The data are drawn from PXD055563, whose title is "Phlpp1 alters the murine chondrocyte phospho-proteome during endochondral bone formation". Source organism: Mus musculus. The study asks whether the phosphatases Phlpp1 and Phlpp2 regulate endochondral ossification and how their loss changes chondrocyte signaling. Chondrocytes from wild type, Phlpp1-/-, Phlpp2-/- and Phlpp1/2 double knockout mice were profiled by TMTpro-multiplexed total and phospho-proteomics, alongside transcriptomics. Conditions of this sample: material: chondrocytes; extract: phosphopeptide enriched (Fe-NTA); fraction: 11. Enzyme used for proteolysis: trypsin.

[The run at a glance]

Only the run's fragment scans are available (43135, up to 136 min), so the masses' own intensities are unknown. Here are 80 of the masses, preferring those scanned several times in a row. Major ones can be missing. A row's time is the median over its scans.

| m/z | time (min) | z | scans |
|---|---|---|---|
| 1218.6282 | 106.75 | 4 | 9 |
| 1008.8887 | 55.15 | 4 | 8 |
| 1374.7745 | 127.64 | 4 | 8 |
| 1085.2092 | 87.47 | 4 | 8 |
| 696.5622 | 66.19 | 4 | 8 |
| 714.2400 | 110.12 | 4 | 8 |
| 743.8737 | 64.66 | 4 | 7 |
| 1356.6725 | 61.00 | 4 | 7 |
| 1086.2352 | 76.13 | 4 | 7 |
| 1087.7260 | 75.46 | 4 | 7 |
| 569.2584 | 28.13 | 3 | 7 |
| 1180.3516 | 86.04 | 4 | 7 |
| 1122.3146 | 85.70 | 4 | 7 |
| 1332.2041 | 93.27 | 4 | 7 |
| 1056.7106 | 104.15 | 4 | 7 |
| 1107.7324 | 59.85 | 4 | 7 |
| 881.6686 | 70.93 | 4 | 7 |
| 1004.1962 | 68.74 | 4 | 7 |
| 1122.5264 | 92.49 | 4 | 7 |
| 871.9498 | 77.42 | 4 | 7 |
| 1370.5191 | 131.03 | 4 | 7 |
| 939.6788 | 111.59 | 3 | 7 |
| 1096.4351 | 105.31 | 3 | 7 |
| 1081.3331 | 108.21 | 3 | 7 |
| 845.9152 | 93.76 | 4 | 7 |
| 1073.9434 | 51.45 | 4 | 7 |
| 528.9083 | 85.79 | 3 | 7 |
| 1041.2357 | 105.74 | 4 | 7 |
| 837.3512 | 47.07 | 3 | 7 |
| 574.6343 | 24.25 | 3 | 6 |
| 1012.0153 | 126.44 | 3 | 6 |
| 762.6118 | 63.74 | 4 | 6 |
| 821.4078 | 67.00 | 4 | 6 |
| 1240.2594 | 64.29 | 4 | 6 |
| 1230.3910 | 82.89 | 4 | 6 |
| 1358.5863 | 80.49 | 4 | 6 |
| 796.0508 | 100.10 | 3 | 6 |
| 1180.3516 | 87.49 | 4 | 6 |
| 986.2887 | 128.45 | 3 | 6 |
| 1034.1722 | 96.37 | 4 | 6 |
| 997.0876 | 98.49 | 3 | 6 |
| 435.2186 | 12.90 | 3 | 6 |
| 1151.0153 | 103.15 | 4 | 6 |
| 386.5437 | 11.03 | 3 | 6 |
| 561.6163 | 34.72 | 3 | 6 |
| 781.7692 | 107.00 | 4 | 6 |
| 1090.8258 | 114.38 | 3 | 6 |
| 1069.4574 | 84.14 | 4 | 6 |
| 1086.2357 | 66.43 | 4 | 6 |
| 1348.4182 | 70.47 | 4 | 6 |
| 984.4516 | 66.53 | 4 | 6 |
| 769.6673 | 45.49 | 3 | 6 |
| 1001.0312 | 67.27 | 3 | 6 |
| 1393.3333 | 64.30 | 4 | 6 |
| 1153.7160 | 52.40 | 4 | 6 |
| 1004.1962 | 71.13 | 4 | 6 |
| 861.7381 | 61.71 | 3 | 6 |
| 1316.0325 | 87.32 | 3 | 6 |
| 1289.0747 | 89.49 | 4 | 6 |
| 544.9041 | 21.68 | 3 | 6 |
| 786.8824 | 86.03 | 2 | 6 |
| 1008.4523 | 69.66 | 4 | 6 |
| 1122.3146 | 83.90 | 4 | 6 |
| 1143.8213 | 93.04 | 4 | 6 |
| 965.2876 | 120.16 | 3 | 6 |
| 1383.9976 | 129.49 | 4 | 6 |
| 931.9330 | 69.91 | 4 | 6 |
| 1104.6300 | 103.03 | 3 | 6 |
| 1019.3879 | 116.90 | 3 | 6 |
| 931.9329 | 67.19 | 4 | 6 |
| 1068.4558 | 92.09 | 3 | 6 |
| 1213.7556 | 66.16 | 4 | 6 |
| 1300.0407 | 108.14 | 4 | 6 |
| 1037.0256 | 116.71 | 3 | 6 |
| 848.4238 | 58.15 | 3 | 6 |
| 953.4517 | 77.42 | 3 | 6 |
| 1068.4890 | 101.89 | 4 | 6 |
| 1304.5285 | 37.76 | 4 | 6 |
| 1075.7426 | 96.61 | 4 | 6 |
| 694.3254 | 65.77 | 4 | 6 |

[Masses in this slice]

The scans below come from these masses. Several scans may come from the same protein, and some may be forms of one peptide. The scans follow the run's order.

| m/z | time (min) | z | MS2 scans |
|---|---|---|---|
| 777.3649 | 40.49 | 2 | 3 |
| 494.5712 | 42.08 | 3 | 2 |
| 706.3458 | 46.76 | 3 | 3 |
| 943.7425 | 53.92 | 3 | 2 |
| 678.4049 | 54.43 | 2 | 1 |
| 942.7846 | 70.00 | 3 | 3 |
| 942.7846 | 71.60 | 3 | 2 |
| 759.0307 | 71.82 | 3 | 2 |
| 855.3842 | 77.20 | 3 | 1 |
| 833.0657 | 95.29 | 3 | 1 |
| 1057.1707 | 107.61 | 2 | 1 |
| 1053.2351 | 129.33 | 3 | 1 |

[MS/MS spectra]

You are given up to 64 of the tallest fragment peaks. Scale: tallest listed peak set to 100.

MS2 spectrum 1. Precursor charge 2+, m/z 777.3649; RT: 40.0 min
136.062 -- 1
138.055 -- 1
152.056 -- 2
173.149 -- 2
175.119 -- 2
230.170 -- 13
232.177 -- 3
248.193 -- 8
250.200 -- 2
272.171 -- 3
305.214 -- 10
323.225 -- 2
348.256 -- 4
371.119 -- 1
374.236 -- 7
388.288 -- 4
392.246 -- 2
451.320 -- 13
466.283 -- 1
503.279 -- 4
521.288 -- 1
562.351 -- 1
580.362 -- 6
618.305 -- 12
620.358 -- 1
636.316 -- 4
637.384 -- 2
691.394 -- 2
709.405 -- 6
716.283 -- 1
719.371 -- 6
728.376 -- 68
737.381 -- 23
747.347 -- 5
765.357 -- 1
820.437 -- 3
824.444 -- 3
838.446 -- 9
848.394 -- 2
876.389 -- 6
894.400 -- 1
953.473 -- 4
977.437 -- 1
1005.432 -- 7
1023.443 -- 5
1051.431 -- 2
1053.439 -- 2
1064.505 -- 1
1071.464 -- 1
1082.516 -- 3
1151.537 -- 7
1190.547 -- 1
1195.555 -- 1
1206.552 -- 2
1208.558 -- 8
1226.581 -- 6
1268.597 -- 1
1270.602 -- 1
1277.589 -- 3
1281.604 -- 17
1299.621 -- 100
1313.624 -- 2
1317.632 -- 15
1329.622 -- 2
Sequence: [TMTpro]-S[Phospho]EDEEEK[TMTpro] - favoured
Identified fragments:
* 728.376 = parent-H3PO4²⁺
* 451.320 = y1
* 618.305 = b3-H3PO4
* 305.214 = intact tag
* 838.446 = y4
* 1005.432 = b6-H3PO4
* 580.362 = y2
* 876.389 = b5-H3PO4
* 709.405 = y3
* 747.347 = b4-H3PO4
* 953.473 = y5
* 503.279 = b2-H3PO4
* 820.437 = y4-H2O
* 1082.516 = y6
* 691.394 = y3-H2O
* 1064.505 = y6-H2O
* 562.351 = y2-H2O
* 716.283 = b3

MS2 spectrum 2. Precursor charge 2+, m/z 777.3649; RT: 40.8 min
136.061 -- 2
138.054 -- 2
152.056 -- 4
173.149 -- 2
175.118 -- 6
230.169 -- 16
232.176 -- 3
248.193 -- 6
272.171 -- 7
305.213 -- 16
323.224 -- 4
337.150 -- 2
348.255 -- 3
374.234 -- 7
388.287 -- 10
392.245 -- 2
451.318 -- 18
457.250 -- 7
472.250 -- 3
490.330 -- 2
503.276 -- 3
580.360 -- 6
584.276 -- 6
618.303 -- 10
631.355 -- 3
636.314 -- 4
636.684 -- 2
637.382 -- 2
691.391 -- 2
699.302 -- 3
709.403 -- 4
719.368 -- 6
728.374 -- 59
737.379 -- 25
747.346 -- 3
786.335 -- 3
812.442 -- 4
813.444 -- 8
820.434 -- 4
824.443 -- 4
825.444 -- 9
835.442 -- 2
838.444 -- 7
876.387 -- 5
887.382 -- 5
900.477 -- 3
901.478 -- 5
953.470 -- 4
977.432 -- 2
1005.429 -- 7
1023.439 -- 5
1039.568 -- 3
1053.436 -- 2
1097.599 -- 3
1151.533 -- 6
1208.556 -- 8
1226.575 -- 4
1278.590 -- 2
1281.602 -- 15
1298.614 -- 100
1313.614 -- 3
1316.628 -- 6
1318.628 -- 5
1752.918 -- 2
Sequence: [TMTpro]-S[Phospho]EDEEEK[TMTpro] - uncertain; or [TMTpro]-S[Phospho]EEDEEK[TMTpro] - outside chance
The peaks leave doubt about the order of one residue pair.
Identified fragments, assuming the first:
* 728.374 = parent-H3PO4²⁺
* 451.318 = y1
* 305.213 = intact tag
* 618.303 = b3-H3PO4
* 1005.429 = b6-H3PO4
* 838.444 = y4
* 580.360 = y2
* 876.387 = b5-H3PO4
* 709.403 = y3
* 820.434 = y4-H2O
* 953.470 = y5
* 747.346 = b4-H3PO4
* 503.276 = b2-H3PO4
* 691.391 = y3-H2O

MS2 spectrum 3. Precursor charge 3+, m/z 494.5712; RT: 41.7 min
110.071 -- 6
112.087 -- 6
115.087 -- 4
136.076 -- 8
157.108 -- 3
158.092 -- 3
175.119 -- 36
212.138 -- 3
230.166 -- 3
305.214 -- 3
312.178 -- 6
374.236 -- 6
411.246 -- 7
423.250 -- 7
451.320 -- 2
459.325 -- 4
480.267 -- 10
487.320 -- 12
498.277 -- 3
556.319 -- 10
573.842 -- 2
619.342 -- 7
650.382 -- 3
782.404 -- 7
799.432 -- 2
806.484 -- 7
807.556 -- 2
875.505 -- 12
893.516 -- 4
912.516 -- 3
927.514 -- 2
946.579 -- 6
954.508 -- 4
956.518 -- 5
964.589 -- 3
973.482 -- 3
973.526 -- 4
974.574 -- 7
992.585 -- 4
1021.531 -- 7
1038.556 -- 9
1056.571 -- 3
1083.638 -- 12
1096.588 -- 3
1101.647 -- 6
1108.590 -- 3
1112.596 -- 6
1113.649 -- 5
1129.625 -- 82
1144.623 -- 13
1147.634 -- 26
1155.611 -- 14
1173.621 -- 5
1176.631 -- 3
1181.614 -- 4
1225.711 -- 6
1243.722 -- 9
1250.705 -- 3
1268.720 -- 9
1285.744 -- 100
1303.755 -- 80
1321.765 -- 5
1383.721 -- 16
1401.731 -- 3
Sequence: [TMTpro]-S[Phospho]IYRS[Phospho]VHR - secure
Identified fragments:
* 175.119 = y1
* 487.320 = b2-H3PO4
* 480.267 = y4-H3PO4
* 136.076 = Imm-Y
* 806.484 = b4-H3PO4
* 411.246 = y3
* 110.071 = Imm-H
* 312.178 = y2
* 112.087 = Imm-R-NH3
* 650.382 = b3-H3PO4
* 158.092 = y1-NH3
* 973.482 = b5-H3PO4
* 912.516 = y7-H3PO4
* 305.214 = intact tag
* 157.108 = y1-H2O
* 799.432 = y6-H3PO4

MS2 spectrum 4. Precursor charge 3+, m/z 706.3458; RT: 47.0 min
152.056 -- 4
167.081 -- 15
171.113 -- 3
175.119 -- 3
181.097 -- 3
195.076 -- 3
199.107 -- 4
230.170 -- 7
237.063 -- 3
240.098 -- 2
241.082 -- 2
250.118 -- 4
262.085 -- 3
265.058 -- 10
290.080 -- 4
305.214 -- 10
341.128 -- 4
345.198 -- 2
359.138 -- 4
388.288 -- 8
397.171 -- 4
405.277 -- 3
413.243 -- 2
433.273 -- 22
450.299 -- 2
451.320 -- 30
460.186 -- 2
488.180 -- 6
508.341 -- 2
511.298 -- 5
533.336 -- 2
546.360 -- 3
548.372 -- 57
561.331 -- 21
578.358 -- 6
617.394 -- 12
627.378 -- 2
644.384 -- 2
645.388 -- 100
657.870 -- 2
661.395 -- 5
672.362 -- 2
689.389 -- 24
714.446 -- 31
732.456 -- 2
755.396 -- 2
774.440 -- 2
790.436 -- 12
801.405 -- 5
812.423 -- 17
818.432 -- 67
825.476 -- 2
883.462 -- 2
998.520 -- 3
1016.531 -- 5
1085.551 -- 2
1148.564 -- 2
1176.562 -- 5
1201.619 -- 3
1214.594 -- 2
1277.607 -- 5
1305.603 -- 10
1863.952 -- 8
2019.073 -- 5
Sequence: [TMTpro]-QQQEPTC[Carbamidomethyl]EPS[Phospho]PK[TMTpro] - secure
Identified fragments:
* 818.432 = b4
* 548.372 = y2
* 714.446 = y4-H3PO4
* 451.320 = y1
* 689.389 = b3
* 433.273 = b1
* 561.331 = b2
* 812.423 = y4
* 790.436 = a4
* 617.394 = y3-H3PO4
* 265.058 = int(PS[Phospho])
* 305.214 = intact tag
* 1305.603 = b8
* 488.180 = int(EPTC[Carbamidomethyl])
* 801.405 = b4-NH3
* 661.395 = a3
* 1016.531 = b6
* 1176.562 = b7
* 1277.607 = a8
* 290.080 = int(C[Carbamidomethyl]E)
* 199.107 = int(PT)
* 341.128 = int(PTC[Carbamidomethyl]-H2O)
* 359.138 = int(PTC[Carbamidomethyl])
* 171.113 = int(PT-CO)
* 262.085 = int(TC[Carbamidomethyl])
* 1201.619 = y8-H3PO4
* 998.520 = b6-H2O
* 405.277 = a1
* 181.097 = int(PT-H2O)
* 237.063 = int(PS[Phospho]-CO)
* 533.336 = a2
* 1148.564 = a7
* 672.362 = b3-NH3

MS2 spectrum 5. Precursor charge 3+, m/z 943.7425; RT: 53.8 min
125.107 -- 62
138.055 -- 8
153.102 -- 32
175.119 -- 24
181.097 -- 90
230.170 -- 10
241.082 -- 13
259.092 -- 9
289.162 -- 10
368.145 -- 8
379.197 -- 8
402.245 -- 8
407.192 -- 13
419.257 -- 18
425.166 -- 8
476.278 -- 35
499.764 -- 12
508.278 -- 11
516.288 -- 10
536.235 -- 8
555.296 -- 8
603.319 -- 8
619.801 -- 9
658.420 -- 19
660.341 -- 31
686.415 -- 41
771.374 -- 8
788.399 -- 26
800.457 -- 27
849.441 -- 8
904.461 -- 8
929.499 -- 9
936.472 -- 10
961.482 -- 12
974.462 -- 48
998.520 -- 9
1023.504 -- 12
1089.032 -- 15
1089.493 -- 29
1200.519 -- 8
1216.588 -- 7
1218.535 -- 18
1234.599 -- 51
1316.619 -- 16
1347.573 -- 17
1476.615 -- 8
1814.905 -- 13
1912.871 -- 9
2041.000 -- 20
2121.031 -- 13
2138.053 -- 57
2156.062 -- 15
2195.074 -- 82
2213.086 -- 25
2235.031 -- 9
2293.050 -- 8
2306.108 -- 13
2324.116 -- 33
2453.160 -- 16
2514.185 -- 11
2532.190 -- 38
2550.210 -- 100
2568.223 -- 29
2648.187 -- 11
Sequence: [TMTpro]-NGPLNES[Phospho]QEEEEDGEQGSNLNR - secure
Identified fragments:
* 974.462 = y9
* 686.415 = b4
* 476.278 = b2
* 660.341 = y6
* 1089.493 = y10
* 800.457 = b5
* 788.399 = y7
* 175.119 = y1
* 658.420 = a4
* 1218.535 = y11
* 419.257 = b1
* 1347.573 = y12
* 516.288 = y4
* 289.162 = y2
* 998.520 = b7-H3PO4
* 929.499 = b6
* 402.245 = y3
* 603.319 = y5
* 771.374 = y7-NH3
* 1200.519 = y11-H2O
* 1476.615 = y13

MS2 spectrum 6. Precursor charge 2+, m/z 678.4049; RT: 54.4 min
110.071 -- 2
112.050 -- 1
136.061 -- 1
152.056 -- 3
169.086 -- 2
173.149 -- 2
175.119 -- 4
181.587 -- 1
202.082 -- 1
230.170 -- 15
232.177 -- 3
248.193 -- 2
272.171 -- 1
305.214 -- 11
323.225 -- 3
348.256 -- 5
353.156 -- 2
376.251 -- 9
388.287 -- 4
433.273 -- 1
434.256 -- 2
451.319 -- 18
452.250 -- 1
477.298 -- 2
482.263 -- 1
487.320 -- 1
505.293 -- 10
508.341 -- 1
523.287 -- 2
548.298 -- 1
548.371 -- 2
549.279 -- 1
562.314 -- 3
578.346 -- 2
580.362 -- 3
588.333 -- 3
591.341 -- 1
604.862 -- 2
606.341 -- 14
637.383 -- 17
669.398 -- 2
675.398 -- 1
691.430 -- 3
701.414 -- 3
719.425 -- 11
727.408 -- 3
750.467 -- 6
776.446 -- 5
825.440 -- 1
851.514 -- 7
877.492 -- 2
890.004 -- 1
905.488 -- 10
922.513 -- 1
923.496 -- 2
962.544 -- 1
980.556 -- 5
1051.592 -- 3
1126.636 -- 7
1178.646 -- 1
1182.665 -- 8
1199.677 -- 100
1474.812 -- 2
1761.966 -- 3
Sequence: [TMTpro]-AETIGEK[TMTpro] - secure
Identified fragments:
* 451.319 = y1
* 637.383 = y3
* 606.341 = b3
* 305.214 = intact tag
* 719.425 = b4
* 505.293 = b2
* 905.488 = b6
* 376.251 = b1
* 851.514 = y5
* 750.467 = y4
* 980.556 = y6
* 776.446 = b5
* 348.256 = a1
* 588.333 = b3-H2O
* 580.362 = y2
* 701.414 = b4-H2O
* 691.430 = a4
* 477.298 = a2
* 877.492 = a6
* 669.398 = parent-H2O²⁺
* 578.346 = a3
* 962.544 = y6-H2O
* 482.263 = y6-NH3²⁺

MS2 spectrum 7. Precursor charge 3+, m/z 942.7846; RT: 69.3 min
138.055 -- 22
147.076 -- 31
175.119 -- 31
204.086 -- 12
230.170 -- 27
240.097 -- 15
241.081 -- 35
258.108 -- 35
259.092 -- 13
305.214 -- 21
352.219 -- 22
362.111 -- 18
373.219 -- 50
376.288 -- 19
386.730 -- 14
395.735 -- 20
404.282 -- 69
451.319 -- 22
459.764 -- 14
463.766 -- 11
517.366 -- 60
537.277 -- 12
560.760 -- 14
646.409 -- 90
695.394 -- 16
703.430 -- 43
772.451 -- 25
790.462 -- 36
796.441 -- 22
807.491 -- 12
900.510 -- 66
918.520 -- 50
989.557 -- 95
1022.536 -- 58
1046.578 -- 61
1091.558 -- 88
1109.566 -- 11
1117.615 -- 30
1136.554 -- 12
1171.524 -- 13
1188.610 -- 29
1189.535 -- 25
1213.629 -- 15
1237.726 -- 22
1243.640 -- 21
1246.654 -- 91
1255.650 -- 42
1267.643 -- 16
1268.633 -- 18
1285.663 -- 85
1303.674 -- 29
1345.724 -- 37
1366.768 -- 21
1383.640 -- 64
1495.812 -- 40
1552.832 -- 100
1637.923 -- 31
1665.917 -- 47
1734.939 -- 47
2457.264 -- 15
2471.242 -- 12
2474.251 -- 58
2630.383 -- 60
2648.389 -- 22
Sequence: [TMTpro]-VLEGSQAGAEVPPS[Phospho]PETPRS[Phospho]PTR - probable
Identified fragments:
* 989.557 = b7
* 1246.654 = b10
* 646.409 = b3
* 404.282 = b1
* 900.510 = b6-H2O
* 1383.640 = y12-H3PO4
* 1046.578 = b8
* 517.366 = b2
* 1022.536 = y9-H3PO4
* 373.219 = y3
* 918.520 = b6
* 703.430 = b4
* 1345.724 = b11
* 790.462 = b5
* 258.108 = int(GAE)
* 175.119 = y1
* 1117.615 = b9
* 772.451 = b5-H2O
* 1189.535 = y10-H3PO4
* 796.441 = y7-H3PO4
* 305.214 = intact tag
* 376.288 = a1
* 362.111 = int(PPS[Phospho])
* 695.394 = y6-H3PO4
* 240.097 = int(GAE-H2O)
* 560.760 = y9²⁺

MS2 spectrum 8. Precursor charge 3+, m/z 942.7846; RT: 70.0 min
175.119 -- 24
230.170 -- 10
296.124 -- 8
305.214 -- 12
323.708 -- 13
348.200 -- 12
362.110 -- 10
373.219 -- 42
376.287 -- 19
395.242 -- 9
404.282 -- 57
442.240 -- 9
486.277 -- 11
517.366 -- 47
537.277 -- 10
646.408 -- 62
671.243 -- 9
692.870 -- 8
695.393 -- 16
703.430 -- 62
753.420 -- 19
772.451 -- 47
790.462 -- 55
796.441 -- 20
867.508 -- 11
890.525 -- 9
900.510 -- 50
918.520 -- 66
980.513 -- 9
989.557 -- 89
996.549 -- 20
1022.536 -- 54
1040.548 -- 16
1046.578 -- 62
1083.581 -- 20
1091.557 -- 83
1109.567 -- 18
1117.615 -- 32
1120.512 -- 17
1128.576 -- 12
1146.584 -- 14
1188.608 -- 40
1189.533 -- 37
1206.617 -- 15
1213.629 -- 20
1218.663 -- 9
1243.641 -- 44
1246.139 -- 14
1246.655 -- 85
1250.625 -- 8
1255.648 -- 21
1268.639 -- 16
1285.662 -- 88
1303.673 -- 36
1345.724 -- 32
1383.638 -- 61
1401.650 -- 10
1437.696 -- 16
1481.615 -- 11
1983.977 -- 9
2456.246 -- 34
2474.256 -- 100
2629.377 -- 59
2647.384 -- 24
Same precursor as scan 7. Recurring here: that scan's b6, b7, b8, b9, b10, b11, y1 and y3.
Sequence: [TMTpro]-VLEGSQAGAEVPPS[Phospho]PETPRS[Phospho]PTR - secure
Identified fragments:
* 989.557 = b7
* 1246.655 = b10
* 918.520 = b6
* 1046.578 = b8
* 703.430 = b4
* 646.408 = b3
* 1383.638 = y12-H3PO4
* 404.282 = b1
* 790.462 = b5
* 1022.536 = y9-H3PO4
* 900.510 = b6-H2O
* 772.451 = b5-H2O
* 517.366 = b2
* 373.219 = y3
* 1189.533 = y10-H3PO4
* 1117.615 = b9
* 1345.724 = b11
* 175.119 = y1
* 796.441 = y7-H3PO4
* 376.287 = a1
* 1120.512 = y9
* 695.393 = y6-H3PO4
* 305.214 = intact tag
* 348.200 = y6-H3PO4²⁺
* 1481.615 = y12
* 362.110 = int(PPS[Phospho])
* 442.240 = y4-H3PO4
* 890.525 = a6
* 1218.663 = a10

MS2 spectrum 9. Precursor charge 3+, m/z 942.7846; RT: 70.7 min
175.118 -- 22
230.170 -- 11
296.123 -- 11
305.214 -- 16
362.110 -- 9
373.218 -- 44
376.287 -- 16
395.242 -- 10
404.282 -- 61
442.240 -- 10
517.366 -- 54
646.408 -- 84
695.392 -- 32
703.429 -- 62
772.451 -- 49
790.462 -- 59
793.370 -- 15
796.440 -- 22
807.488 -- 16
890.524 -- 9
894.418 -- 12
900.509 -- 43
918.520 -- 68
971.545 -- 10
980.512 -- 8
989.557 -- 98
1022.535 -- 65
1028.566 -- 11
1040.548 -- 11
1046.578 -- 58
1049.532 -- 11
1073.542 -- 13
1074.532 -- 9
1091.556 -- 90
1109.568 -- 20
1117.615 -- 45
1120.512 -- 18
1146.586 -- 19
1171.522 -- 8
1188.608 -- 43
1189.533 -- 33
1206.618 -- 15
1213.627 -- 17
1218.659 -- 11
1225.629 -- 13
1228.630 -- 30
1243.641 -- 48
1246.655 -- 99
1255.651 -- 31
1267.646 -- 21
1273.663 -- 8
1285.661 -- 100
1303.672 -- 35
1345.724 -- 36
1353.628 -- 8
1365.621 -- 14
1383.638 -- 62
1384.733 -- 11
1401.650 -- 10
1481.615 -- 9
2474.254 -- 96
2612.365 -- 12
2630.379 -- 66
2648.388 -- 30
The same precursor as scan 7. Shared peaks include that scan's b6, b7, b8, b9, b10, b11, y1 and y3.
Sequence: [TMTpro]-VLEGSQAGAEVPPS[Phospho]PETPRS[Phospho]PTR - secure
Identified fragments:
* 1246.655 = b10
* 989.557 = b7
* 646.408 = b3
* 918.520 = b6
* 1022.535 = y9-H3PO4
* 1383.638 = y12-H3PO4
* 703.429 = b4
* 404.282 = b1
* 790.462 = b5
* 1046.578 = b8
* 517.366 = b2
* 772.451 = b5-H2O
* 1117.615 = b9
* 373.218 = y3
* 900.509 = b6-H2O
* 1345.724 = b11
* 1189.533 = y10-H3PO4
* 695.392 = y6-H3PO4
* 796.440 = y7-H3PO4
* 175.118 = y1
* 1120.512 = y9
* 376.287 = a1
* 305.214 = intact tag
* 793.370 = y6
* 894.418 = y7
* 1028.566 = b8-H2O
* 1218.659 = a10
* 971.545 = b7-H2O
* 442.240 = y4-H3PO4
* 362.110 = int(PPS[Phospho])
* 890.524 = a6
* 1481.615 = y12

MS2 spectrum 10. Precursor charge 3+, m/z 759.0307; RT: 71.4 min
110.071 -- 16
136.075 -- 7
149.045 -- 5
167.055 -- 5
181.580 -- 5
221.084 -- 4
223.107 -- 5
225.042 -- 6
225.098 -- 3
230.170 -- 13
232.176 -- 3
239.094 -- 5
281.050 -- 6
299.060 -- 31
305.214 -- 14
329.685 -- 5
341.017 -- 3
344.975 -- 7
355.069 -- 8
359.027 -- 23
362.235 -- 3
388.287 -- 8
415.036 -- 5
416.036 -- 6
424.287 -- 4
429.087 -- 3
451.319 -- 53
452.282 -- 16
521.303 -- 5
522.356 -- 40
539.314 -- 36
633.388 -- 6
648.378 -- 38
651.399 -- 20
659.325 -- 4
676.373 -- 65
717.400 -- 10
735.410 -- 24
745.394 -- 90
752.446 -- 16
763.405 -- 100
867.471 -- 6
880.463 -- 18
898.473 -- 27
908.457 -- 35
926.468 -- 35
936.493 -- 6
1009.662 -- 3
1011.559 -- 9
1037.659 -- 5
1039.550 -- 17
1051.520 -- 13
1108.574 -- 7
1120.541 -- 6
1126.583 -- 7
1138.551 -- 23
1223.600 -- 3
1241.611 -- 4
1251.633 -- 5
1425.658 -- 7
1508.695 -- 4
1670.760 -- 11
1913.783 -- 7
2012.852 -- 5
Sequence: [TMTpro]-FSHSYLSDS[Phospho]DTEAK[TMTpro] - secure
Identified fragments:
* 763.405 = b4
* 745.394 = b4-H2O
* 676.373 = b3
* 451.319 = y1
* 522.356 = y2
* 648.378 = a3
* 539.314 = b2
* 926.468 = b5
* 908.457 = b5-H2O
* 898.473 = a5
* 735.410 = a4
* 1138.551 = y8-H3PO4
* 651.399 = y3
* 1039.550 = b6
* 752.446 = y4
* 452.282 = b1
* 110.071 = Imm-H
* 305.214 = intact tag
* 1051.520 = y7-H3PO4
* 1011.559 = a6
* 136.075 = Imm-Y
* 1425.658 = b10-H3PO4
* 1126.583 = b7
* 1108.574 = b7-H2O
* 633.388 = y3-H2O
* 936.493 = y6-H3PO4
* 867.471 = y5
* 329.685 = b3-H2O²⁺
* 521.303 = b2-H2O
* 1251.633 = y9-H3PO4
* 1241.611 = b8
* 424.287 = a1
* 1223.600 = b8-H2O
* 225.098 = int(SH)

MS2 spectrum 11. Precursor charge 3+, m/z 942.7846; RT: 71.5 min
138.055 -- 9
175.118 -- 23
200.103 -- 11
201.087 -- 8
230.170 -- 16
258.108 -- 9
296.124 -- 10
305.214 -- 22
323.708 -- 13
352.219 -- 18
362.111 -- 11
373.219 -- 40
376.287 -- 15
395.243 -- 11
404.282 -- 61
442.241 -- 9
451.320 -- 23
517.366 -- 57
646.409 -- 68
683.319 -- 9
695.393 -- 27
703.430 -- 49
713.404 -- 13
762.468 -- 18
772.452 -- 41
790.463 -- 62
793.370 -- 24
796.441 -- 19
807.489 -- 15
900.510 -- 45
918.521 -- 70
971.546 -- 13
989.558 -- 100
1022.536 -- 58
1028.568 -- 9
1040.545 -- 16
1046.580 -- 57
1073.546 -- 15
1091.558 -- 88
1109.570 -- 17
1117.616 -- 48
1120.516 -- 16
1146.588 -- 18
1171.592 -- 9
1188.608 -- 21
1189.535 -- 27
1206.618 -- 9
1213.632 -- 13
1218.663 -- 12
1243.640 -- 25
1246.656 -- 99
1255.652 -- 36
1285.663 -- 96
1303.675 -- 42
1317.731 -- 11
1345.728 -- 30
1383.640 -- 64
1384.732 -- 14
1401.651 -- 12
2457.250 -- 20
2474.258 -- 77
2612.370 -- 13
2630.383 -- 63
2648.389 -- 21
The same precursor as scan 7, but 2 min later. Shared peaks include scan 7's b6, b7, b8, b9, b10, b11, y1 and y3.
Sequence: [TMTpro]-VLEGSQAGAEVPPS[Phospho]PETPRS[Phospho]PTR - probable
Identified fragments:
* 989.558 = b7
* 1246.656 = b10
* 918.521 = b6
* 646.409 = b3
* 1383.640 = y12-H3PO4
* 790.463 = b5
* 404.282 = b1
* 1022.536 = y9-H3PO4
* 517.366 = b2
* 1046.580 = b8
* 703.430 = b4
* 1117.616 = b9
* 900.510 = b6-H2O
* 772.452 = b5-H2O
* 373.219 = y3
* 1345.728 = b11
* 695.393 = y6-H3PO4
* 1189.535 = y10-H3PO4
* 793.370 = y6
* 175.118 = y1
* 305.214 = intact tag
* 796.441 = y7-H3PO4
* 762.468 = a5
* 1120.516 = y9
* 376.287 = a1
* 971.546 = b7-H2O
* 1218.663 = a10
* 1317.731 = a11
* 200.103 = int(QA)
* 362.111 = int(PPS[Phospho])
* 442.241 = y4-H3PO4
* 1028.568 = b8-H2O
* 258.108 = int(GAE)
* 201.087 = int(AE)

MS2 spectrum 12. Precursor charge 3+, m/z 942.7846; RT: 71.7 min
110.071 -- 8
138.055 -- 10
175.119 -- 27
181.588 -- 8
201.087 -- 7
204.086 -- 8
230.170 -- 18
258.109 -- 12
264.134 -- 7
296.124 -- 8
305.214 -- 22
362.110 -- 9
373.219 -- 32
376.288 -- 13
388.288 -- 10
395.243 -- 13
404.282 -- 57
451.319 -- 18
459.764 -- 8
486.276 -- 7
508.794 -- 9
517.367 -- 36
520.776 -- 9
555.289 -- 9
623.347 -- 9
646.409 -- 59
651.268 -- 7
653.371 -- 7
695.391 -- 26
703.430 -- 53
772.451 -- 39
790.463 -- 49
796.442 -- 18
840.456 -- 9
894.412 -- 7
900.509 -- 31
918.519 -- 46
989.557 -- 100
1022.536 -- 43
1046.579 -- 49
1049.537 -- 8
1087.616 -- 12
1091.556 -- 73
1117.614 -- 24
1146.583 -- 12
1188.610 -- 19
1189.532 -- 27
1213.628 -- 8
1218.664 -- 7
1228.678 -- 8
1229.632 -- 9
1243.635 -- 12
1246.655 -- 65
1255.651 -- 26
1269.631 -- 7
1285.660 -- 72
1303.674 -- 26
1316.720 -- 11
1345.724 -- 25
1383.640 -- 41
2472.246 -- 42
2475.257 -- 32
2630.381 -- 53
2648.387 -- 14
Same precursor as scan 7, but 2 min later. Shared peaks include that scan's b6, b7, b8, b9, b10, b11, y1 and y3.
Sequence: [TMTpro]-VLEGSQAGAEVPPS[Phospho]PETPRS[Phospho]PTR - probable; or [TMTpro]-VLEGSQAGAEVPPS[Phospho]PET[Phospho]PRSPTR - outside chance
The doubt is over which residue is modified.
Identified fragments, assuming the first:
* 989.557 = b7
* 1246.655 = b10
* 646.409 = b3
* 404.282 = b1
* 703.430 = b4
* 1046.579 = b8
* 790.463 = b5
* 918.519 = b6
* 1022.536 = y9-H3PO4
* 1383.640 = y12-H3PO4
* 772.451 = b5-H2O
* 517.367 = b2
* 373.219 = y3
* 900.509 = b6-H2O
* 175.119 = y1
* 1189.532 = y10-H3PO4
* 695.391 = y6-H3PO4
* 1345.724 = b11
* 1117.614 = b9
* 305.214 = intact tag
* 796.442 = y7-H3PO4
* 376.288 = a1
* 258.109 = int(GAE)
* 362.110 = int(PPS[Phospho])
* 1229.632 = b10-NH3
* 894.412 = y7
* 1218.664 = a10
* 201.087 = int(AE)

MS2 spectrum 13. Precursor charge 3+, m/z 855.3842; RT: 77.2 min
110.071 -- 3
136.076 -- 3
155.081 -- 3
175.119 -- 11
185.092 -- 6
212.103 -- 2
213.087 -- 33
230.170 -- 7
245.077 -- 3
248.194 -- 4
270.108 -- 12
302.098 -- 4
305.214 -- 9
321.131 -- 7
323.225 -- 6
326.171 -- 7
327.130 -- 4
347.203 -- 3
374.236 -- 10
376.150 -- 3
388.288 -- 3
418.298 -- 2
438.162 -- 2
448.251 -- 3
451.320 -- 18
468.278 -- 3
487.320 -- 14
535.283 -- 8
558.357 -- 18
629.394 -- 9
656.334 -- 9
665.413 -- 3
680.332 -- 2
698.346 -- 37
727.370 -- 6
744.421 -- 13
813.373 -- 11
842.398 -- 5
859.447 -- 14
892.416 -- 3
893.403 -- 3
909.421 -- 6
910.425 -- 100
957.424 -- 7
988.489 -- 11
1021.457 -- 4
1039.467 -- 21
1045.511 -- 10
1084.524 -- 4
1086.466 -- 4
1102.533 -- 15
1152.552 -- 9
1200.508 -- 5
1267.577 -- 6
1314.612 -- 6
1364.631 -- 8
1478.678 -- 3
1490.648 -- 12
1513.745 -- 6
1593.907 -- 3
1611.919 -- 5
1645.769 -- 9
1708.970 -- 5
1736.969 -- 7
Sequence: [TMTpro]-S[Phospho]LAADDEGGPDLEPDYSTATR - secure
Identified fragments:
* 910.425 = y8
* 698.346 = y6
* 213.087 = int(PD)
* 1039.467 = y9
* 558.357 = b3-H3PO4
* 1102.533 = b9-H3PO4
* 859.447 = b6-H3PO4
* 487.320 = b2-H3PO4
* 744.421 = b5-H3PO4
* 270.108 = int(GPD)
* 813.373 = y7
* 988.489 = b7-H3PO4
* 175.119 = y1
* 1045.511 = b8-H3PO4
* 656.334 = b3
* 305.214 = intact tag
* 1152.552 = y10
* 629.394 = b4-H3PO4
* 535.283 = y5
* 1364.631 = y12
* 957.424 = b6
* 326.171 = int(PDL)
* 185.092 = int(PD-CO)
* 1267.577 = y11
* 1314.612 = b11-H3PO4
* 727.370 = b4
* 842.398 = b5
* 1200.508 = b9
* 327.130 = int(GGPD)
* 1021.457 = y9-H2O
* 1086.466 = b7
* 302.098 = int(ADD)
* 245.077 = int(DE)
* 155.081 = int(GP)
* 448.251 = y4
* 347.203 = y3
* 893.403 = y8-NH3
* 136.076 = Imm-Y
* 892.416 = y8-H2O
* 376.150 = int(PDY)
* 1478.678 = y14
* 680.332 = y6-H2O
* 212.103 = int(GGP)

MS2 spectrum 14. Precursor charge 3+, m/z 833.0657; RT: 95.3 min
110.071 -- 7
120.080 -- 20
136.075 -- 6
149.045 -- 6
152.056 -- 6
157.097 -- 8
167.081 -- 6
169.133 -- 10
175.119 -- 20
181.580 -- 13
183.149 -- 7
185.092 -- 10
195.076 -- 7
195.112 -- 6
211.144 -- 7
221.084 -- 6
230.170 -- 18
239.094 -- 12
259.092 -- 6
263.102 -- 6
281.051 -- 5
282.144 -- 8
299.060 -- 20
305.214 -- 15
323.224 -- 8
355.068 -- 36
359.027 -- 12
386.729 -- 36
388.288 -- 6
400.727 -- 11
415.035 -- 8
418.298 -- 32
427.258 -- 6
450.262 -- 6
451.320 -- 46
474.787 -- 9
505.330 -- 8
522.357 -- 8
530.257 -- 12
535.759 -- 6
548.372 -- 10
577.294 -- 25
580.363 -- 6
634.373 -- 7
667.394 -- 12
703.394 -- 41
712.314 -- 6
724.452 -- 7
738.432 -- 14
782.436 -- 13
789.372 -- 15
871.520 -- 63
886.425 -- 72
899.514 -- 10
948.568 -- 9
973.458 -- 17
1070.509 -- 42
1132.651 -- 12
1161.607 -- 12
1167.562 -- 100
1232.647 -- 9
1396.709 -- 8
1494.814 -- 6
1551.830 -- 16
Sequence: [TMTpro]-LSES[Phospho]PVFDAPPSPPDSLSDR - secure
Identified fragments:
* 1167.562 = y11
* 886.425 = y8
* 1070.509 = y10
* 703.394 = b4-H3PO4
* 418.298 = b1
* 577.294 = y5
* 120.080 = Imm-F
* 175.119 = y1
* 973.458 = y9
* 305.214 = intact tag
* 789.372 = y7
* 1161.607 = b8-H3PO4
* 530.257 = int(PVFDA)
* 899.514 = b6-H3PO4
* 185.092 = int(PS)
* 1232.647 = b9-H3PO4
* 282.144 = int(PPS)
* 505.330 = b2
* 157.097 = int(PS-CO)
* 634.373 = b3
* 167.081 = int(PS-H2O)
* 263.102 = int(FD)
* 535.759 = y10²⁺
* 195.112 = int(PP)

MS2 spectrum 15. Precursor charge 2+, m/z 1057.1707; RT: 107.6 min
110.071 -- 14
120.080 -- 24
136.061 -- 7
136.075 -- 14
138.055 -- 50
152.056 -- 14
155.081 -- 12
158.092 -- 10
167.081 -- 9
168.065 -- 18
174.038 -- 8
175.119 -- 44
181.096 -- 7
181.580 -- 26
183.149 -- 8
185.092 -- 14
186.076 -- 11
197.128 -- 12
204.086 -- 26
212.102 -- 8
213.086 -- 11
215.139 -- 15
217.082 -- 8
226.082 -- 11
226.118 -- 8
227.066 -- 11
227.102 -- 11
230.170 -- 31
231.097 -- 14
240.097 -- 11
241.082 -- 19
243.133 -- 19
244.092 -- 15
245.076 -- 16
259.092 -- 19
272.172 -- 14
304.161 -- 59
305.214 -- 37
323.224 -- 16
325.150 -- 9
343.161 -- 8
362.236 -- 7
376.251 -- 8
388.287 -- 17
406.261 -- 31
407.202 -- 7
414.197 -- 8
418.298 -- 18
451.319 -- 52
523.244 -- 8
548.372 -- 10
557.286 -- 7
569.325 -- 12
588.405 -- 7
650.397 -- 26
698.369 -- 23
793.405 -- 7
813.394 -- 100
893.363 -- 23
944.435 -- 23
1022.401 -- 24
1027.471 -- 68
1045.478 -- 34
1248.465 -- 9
Sequence: no confident match

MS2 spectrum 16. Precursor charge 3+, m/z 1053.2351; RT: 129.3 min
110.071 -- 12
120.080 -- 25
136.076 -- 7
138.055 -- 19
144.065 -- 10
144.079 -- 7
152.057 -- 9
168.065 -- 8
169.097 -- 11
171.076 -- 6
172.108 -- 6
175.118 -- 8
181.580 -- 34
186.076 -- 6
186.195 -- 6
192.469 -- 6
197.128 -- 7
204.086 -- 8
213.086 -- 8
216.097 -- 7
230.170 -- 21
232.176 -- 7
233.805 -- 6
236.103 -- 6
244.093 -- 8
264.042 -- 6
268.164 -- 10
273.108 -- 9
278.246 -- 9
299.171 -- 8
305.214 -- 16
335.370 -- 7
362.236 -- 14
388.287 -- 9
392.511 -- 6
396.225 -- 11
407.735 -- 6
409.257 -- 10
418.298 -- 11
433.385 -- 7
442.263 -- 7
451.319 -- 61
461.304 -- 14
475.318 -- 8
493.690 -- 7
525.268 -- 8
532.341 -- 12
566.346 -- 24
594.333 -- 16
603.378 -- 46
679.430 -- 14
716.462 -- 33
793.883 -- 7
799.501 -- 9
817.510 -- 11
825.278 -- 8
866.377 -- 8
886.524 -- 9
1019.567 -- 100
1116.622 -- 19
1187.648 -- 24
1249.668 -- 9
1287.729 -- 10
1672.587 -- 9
Sequence: [TMTpro]-GVAALTSDPAVQAIVLDTAS[Phospho]DVLDK[TMTpro] - favoured; or [TMTpro]-GVAALTSDPAVQAIVLDT[Phospho]ASDVLDK[TMTpro] - outside chance
The doubt is over which residue is modified.
Identified fragments, assuming the first:
* 1019.567 = b8
* 451.319 = y1
* 603.378 = b4
* 716.462 = b5
* 1187.648 = b10
* 566.346 = y2
* 1116.622 = b9
* 305.214 = intact tag
* 461.304 = b2
* 362.236 = b1
* 679.430 = y3
* 532.341 = b3
* 169.097 = int(PA)
* 817.510 = b6
* 396.225 = int(PAVQ)
* 268.164 = int(PAV)
* 886.524 = b7-H2O
* 799.501 = b6-H2O
* 1249.668 = y9-H3PO4
* 213.086 = int(DP)
* 299.171 = int(AVQ)

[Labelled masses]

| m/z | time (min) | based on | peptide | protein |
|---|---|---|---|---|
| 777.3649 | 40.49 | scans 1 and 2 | [TMTpro]-S[Phospho]EDEEEK[TMTpro] (uncertain) | - |
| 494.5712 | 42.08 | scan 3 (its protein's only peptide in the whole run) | [TMTpro]-S[Phospho]IYRS[Phospho]VHR | Abcb1b (rests on one peptide) |
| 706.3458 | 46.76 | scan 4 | [TMTpro]-QQQEPTC[Carbamidomethyl]EPS[Phospho]PK[TMTpro] | Hmga2 |
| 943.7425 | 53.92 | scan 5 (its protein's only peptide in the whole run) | [TMTpro]-NGPLNES[Phospho]QEEEEDGEQGSNLNR | Taok3 (rests on one peptide) |
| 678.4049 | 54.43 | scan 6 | [TMTpro]-AETIGEK[TMTpro] | Hmga2 |
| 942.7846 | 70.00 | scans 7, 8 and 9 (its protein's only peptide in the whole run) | [TMTpro]-VLEGSQAGAEVPPS[Phospho]PETPRS[Phospho]PTR | Syde1 (rests on one peptide) |
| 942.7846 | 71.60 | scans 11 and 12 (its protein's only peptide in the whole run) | [TMTpro]-VLEGSQAGAEVPPS[Phospho]PETPRS[Phospho]PTR | Syde1 (rests on one peptide) |
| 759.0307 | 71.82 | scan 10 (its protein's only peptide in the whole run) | [TMTpro]-FSHSYLSDS[Phospho]DTEAK[TMTpro] | Myo18a (rests on one peptide) |
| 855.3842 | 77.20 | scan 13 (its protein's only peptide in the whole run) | [TMTpro]-S[Phospho]LAADDEGGPDLEPDYSTATR | Arvcf (rests on one peptide) |
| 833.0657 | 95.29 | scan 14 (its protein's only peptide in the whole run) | [TMTpro]-LSES[Phospho]PVFDAPPSPPDSLSDR | Zfp36l2 (rests on one peptide) |
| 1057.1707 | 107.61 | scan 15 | no label | - |
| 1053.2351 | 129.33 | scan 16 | [TMTpro]-GVAALTSDPAVQAIVLDTAS[Phospho]DVLDK[TMTpro] (site uncertain) | Tln1 |

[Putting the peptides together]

- Scans 4 and 6: 2 peptides of High mobility group protein HMGI-C (Hmga2, P52927). These scans cover residues 35-46 and 68-74 of its 108 residues.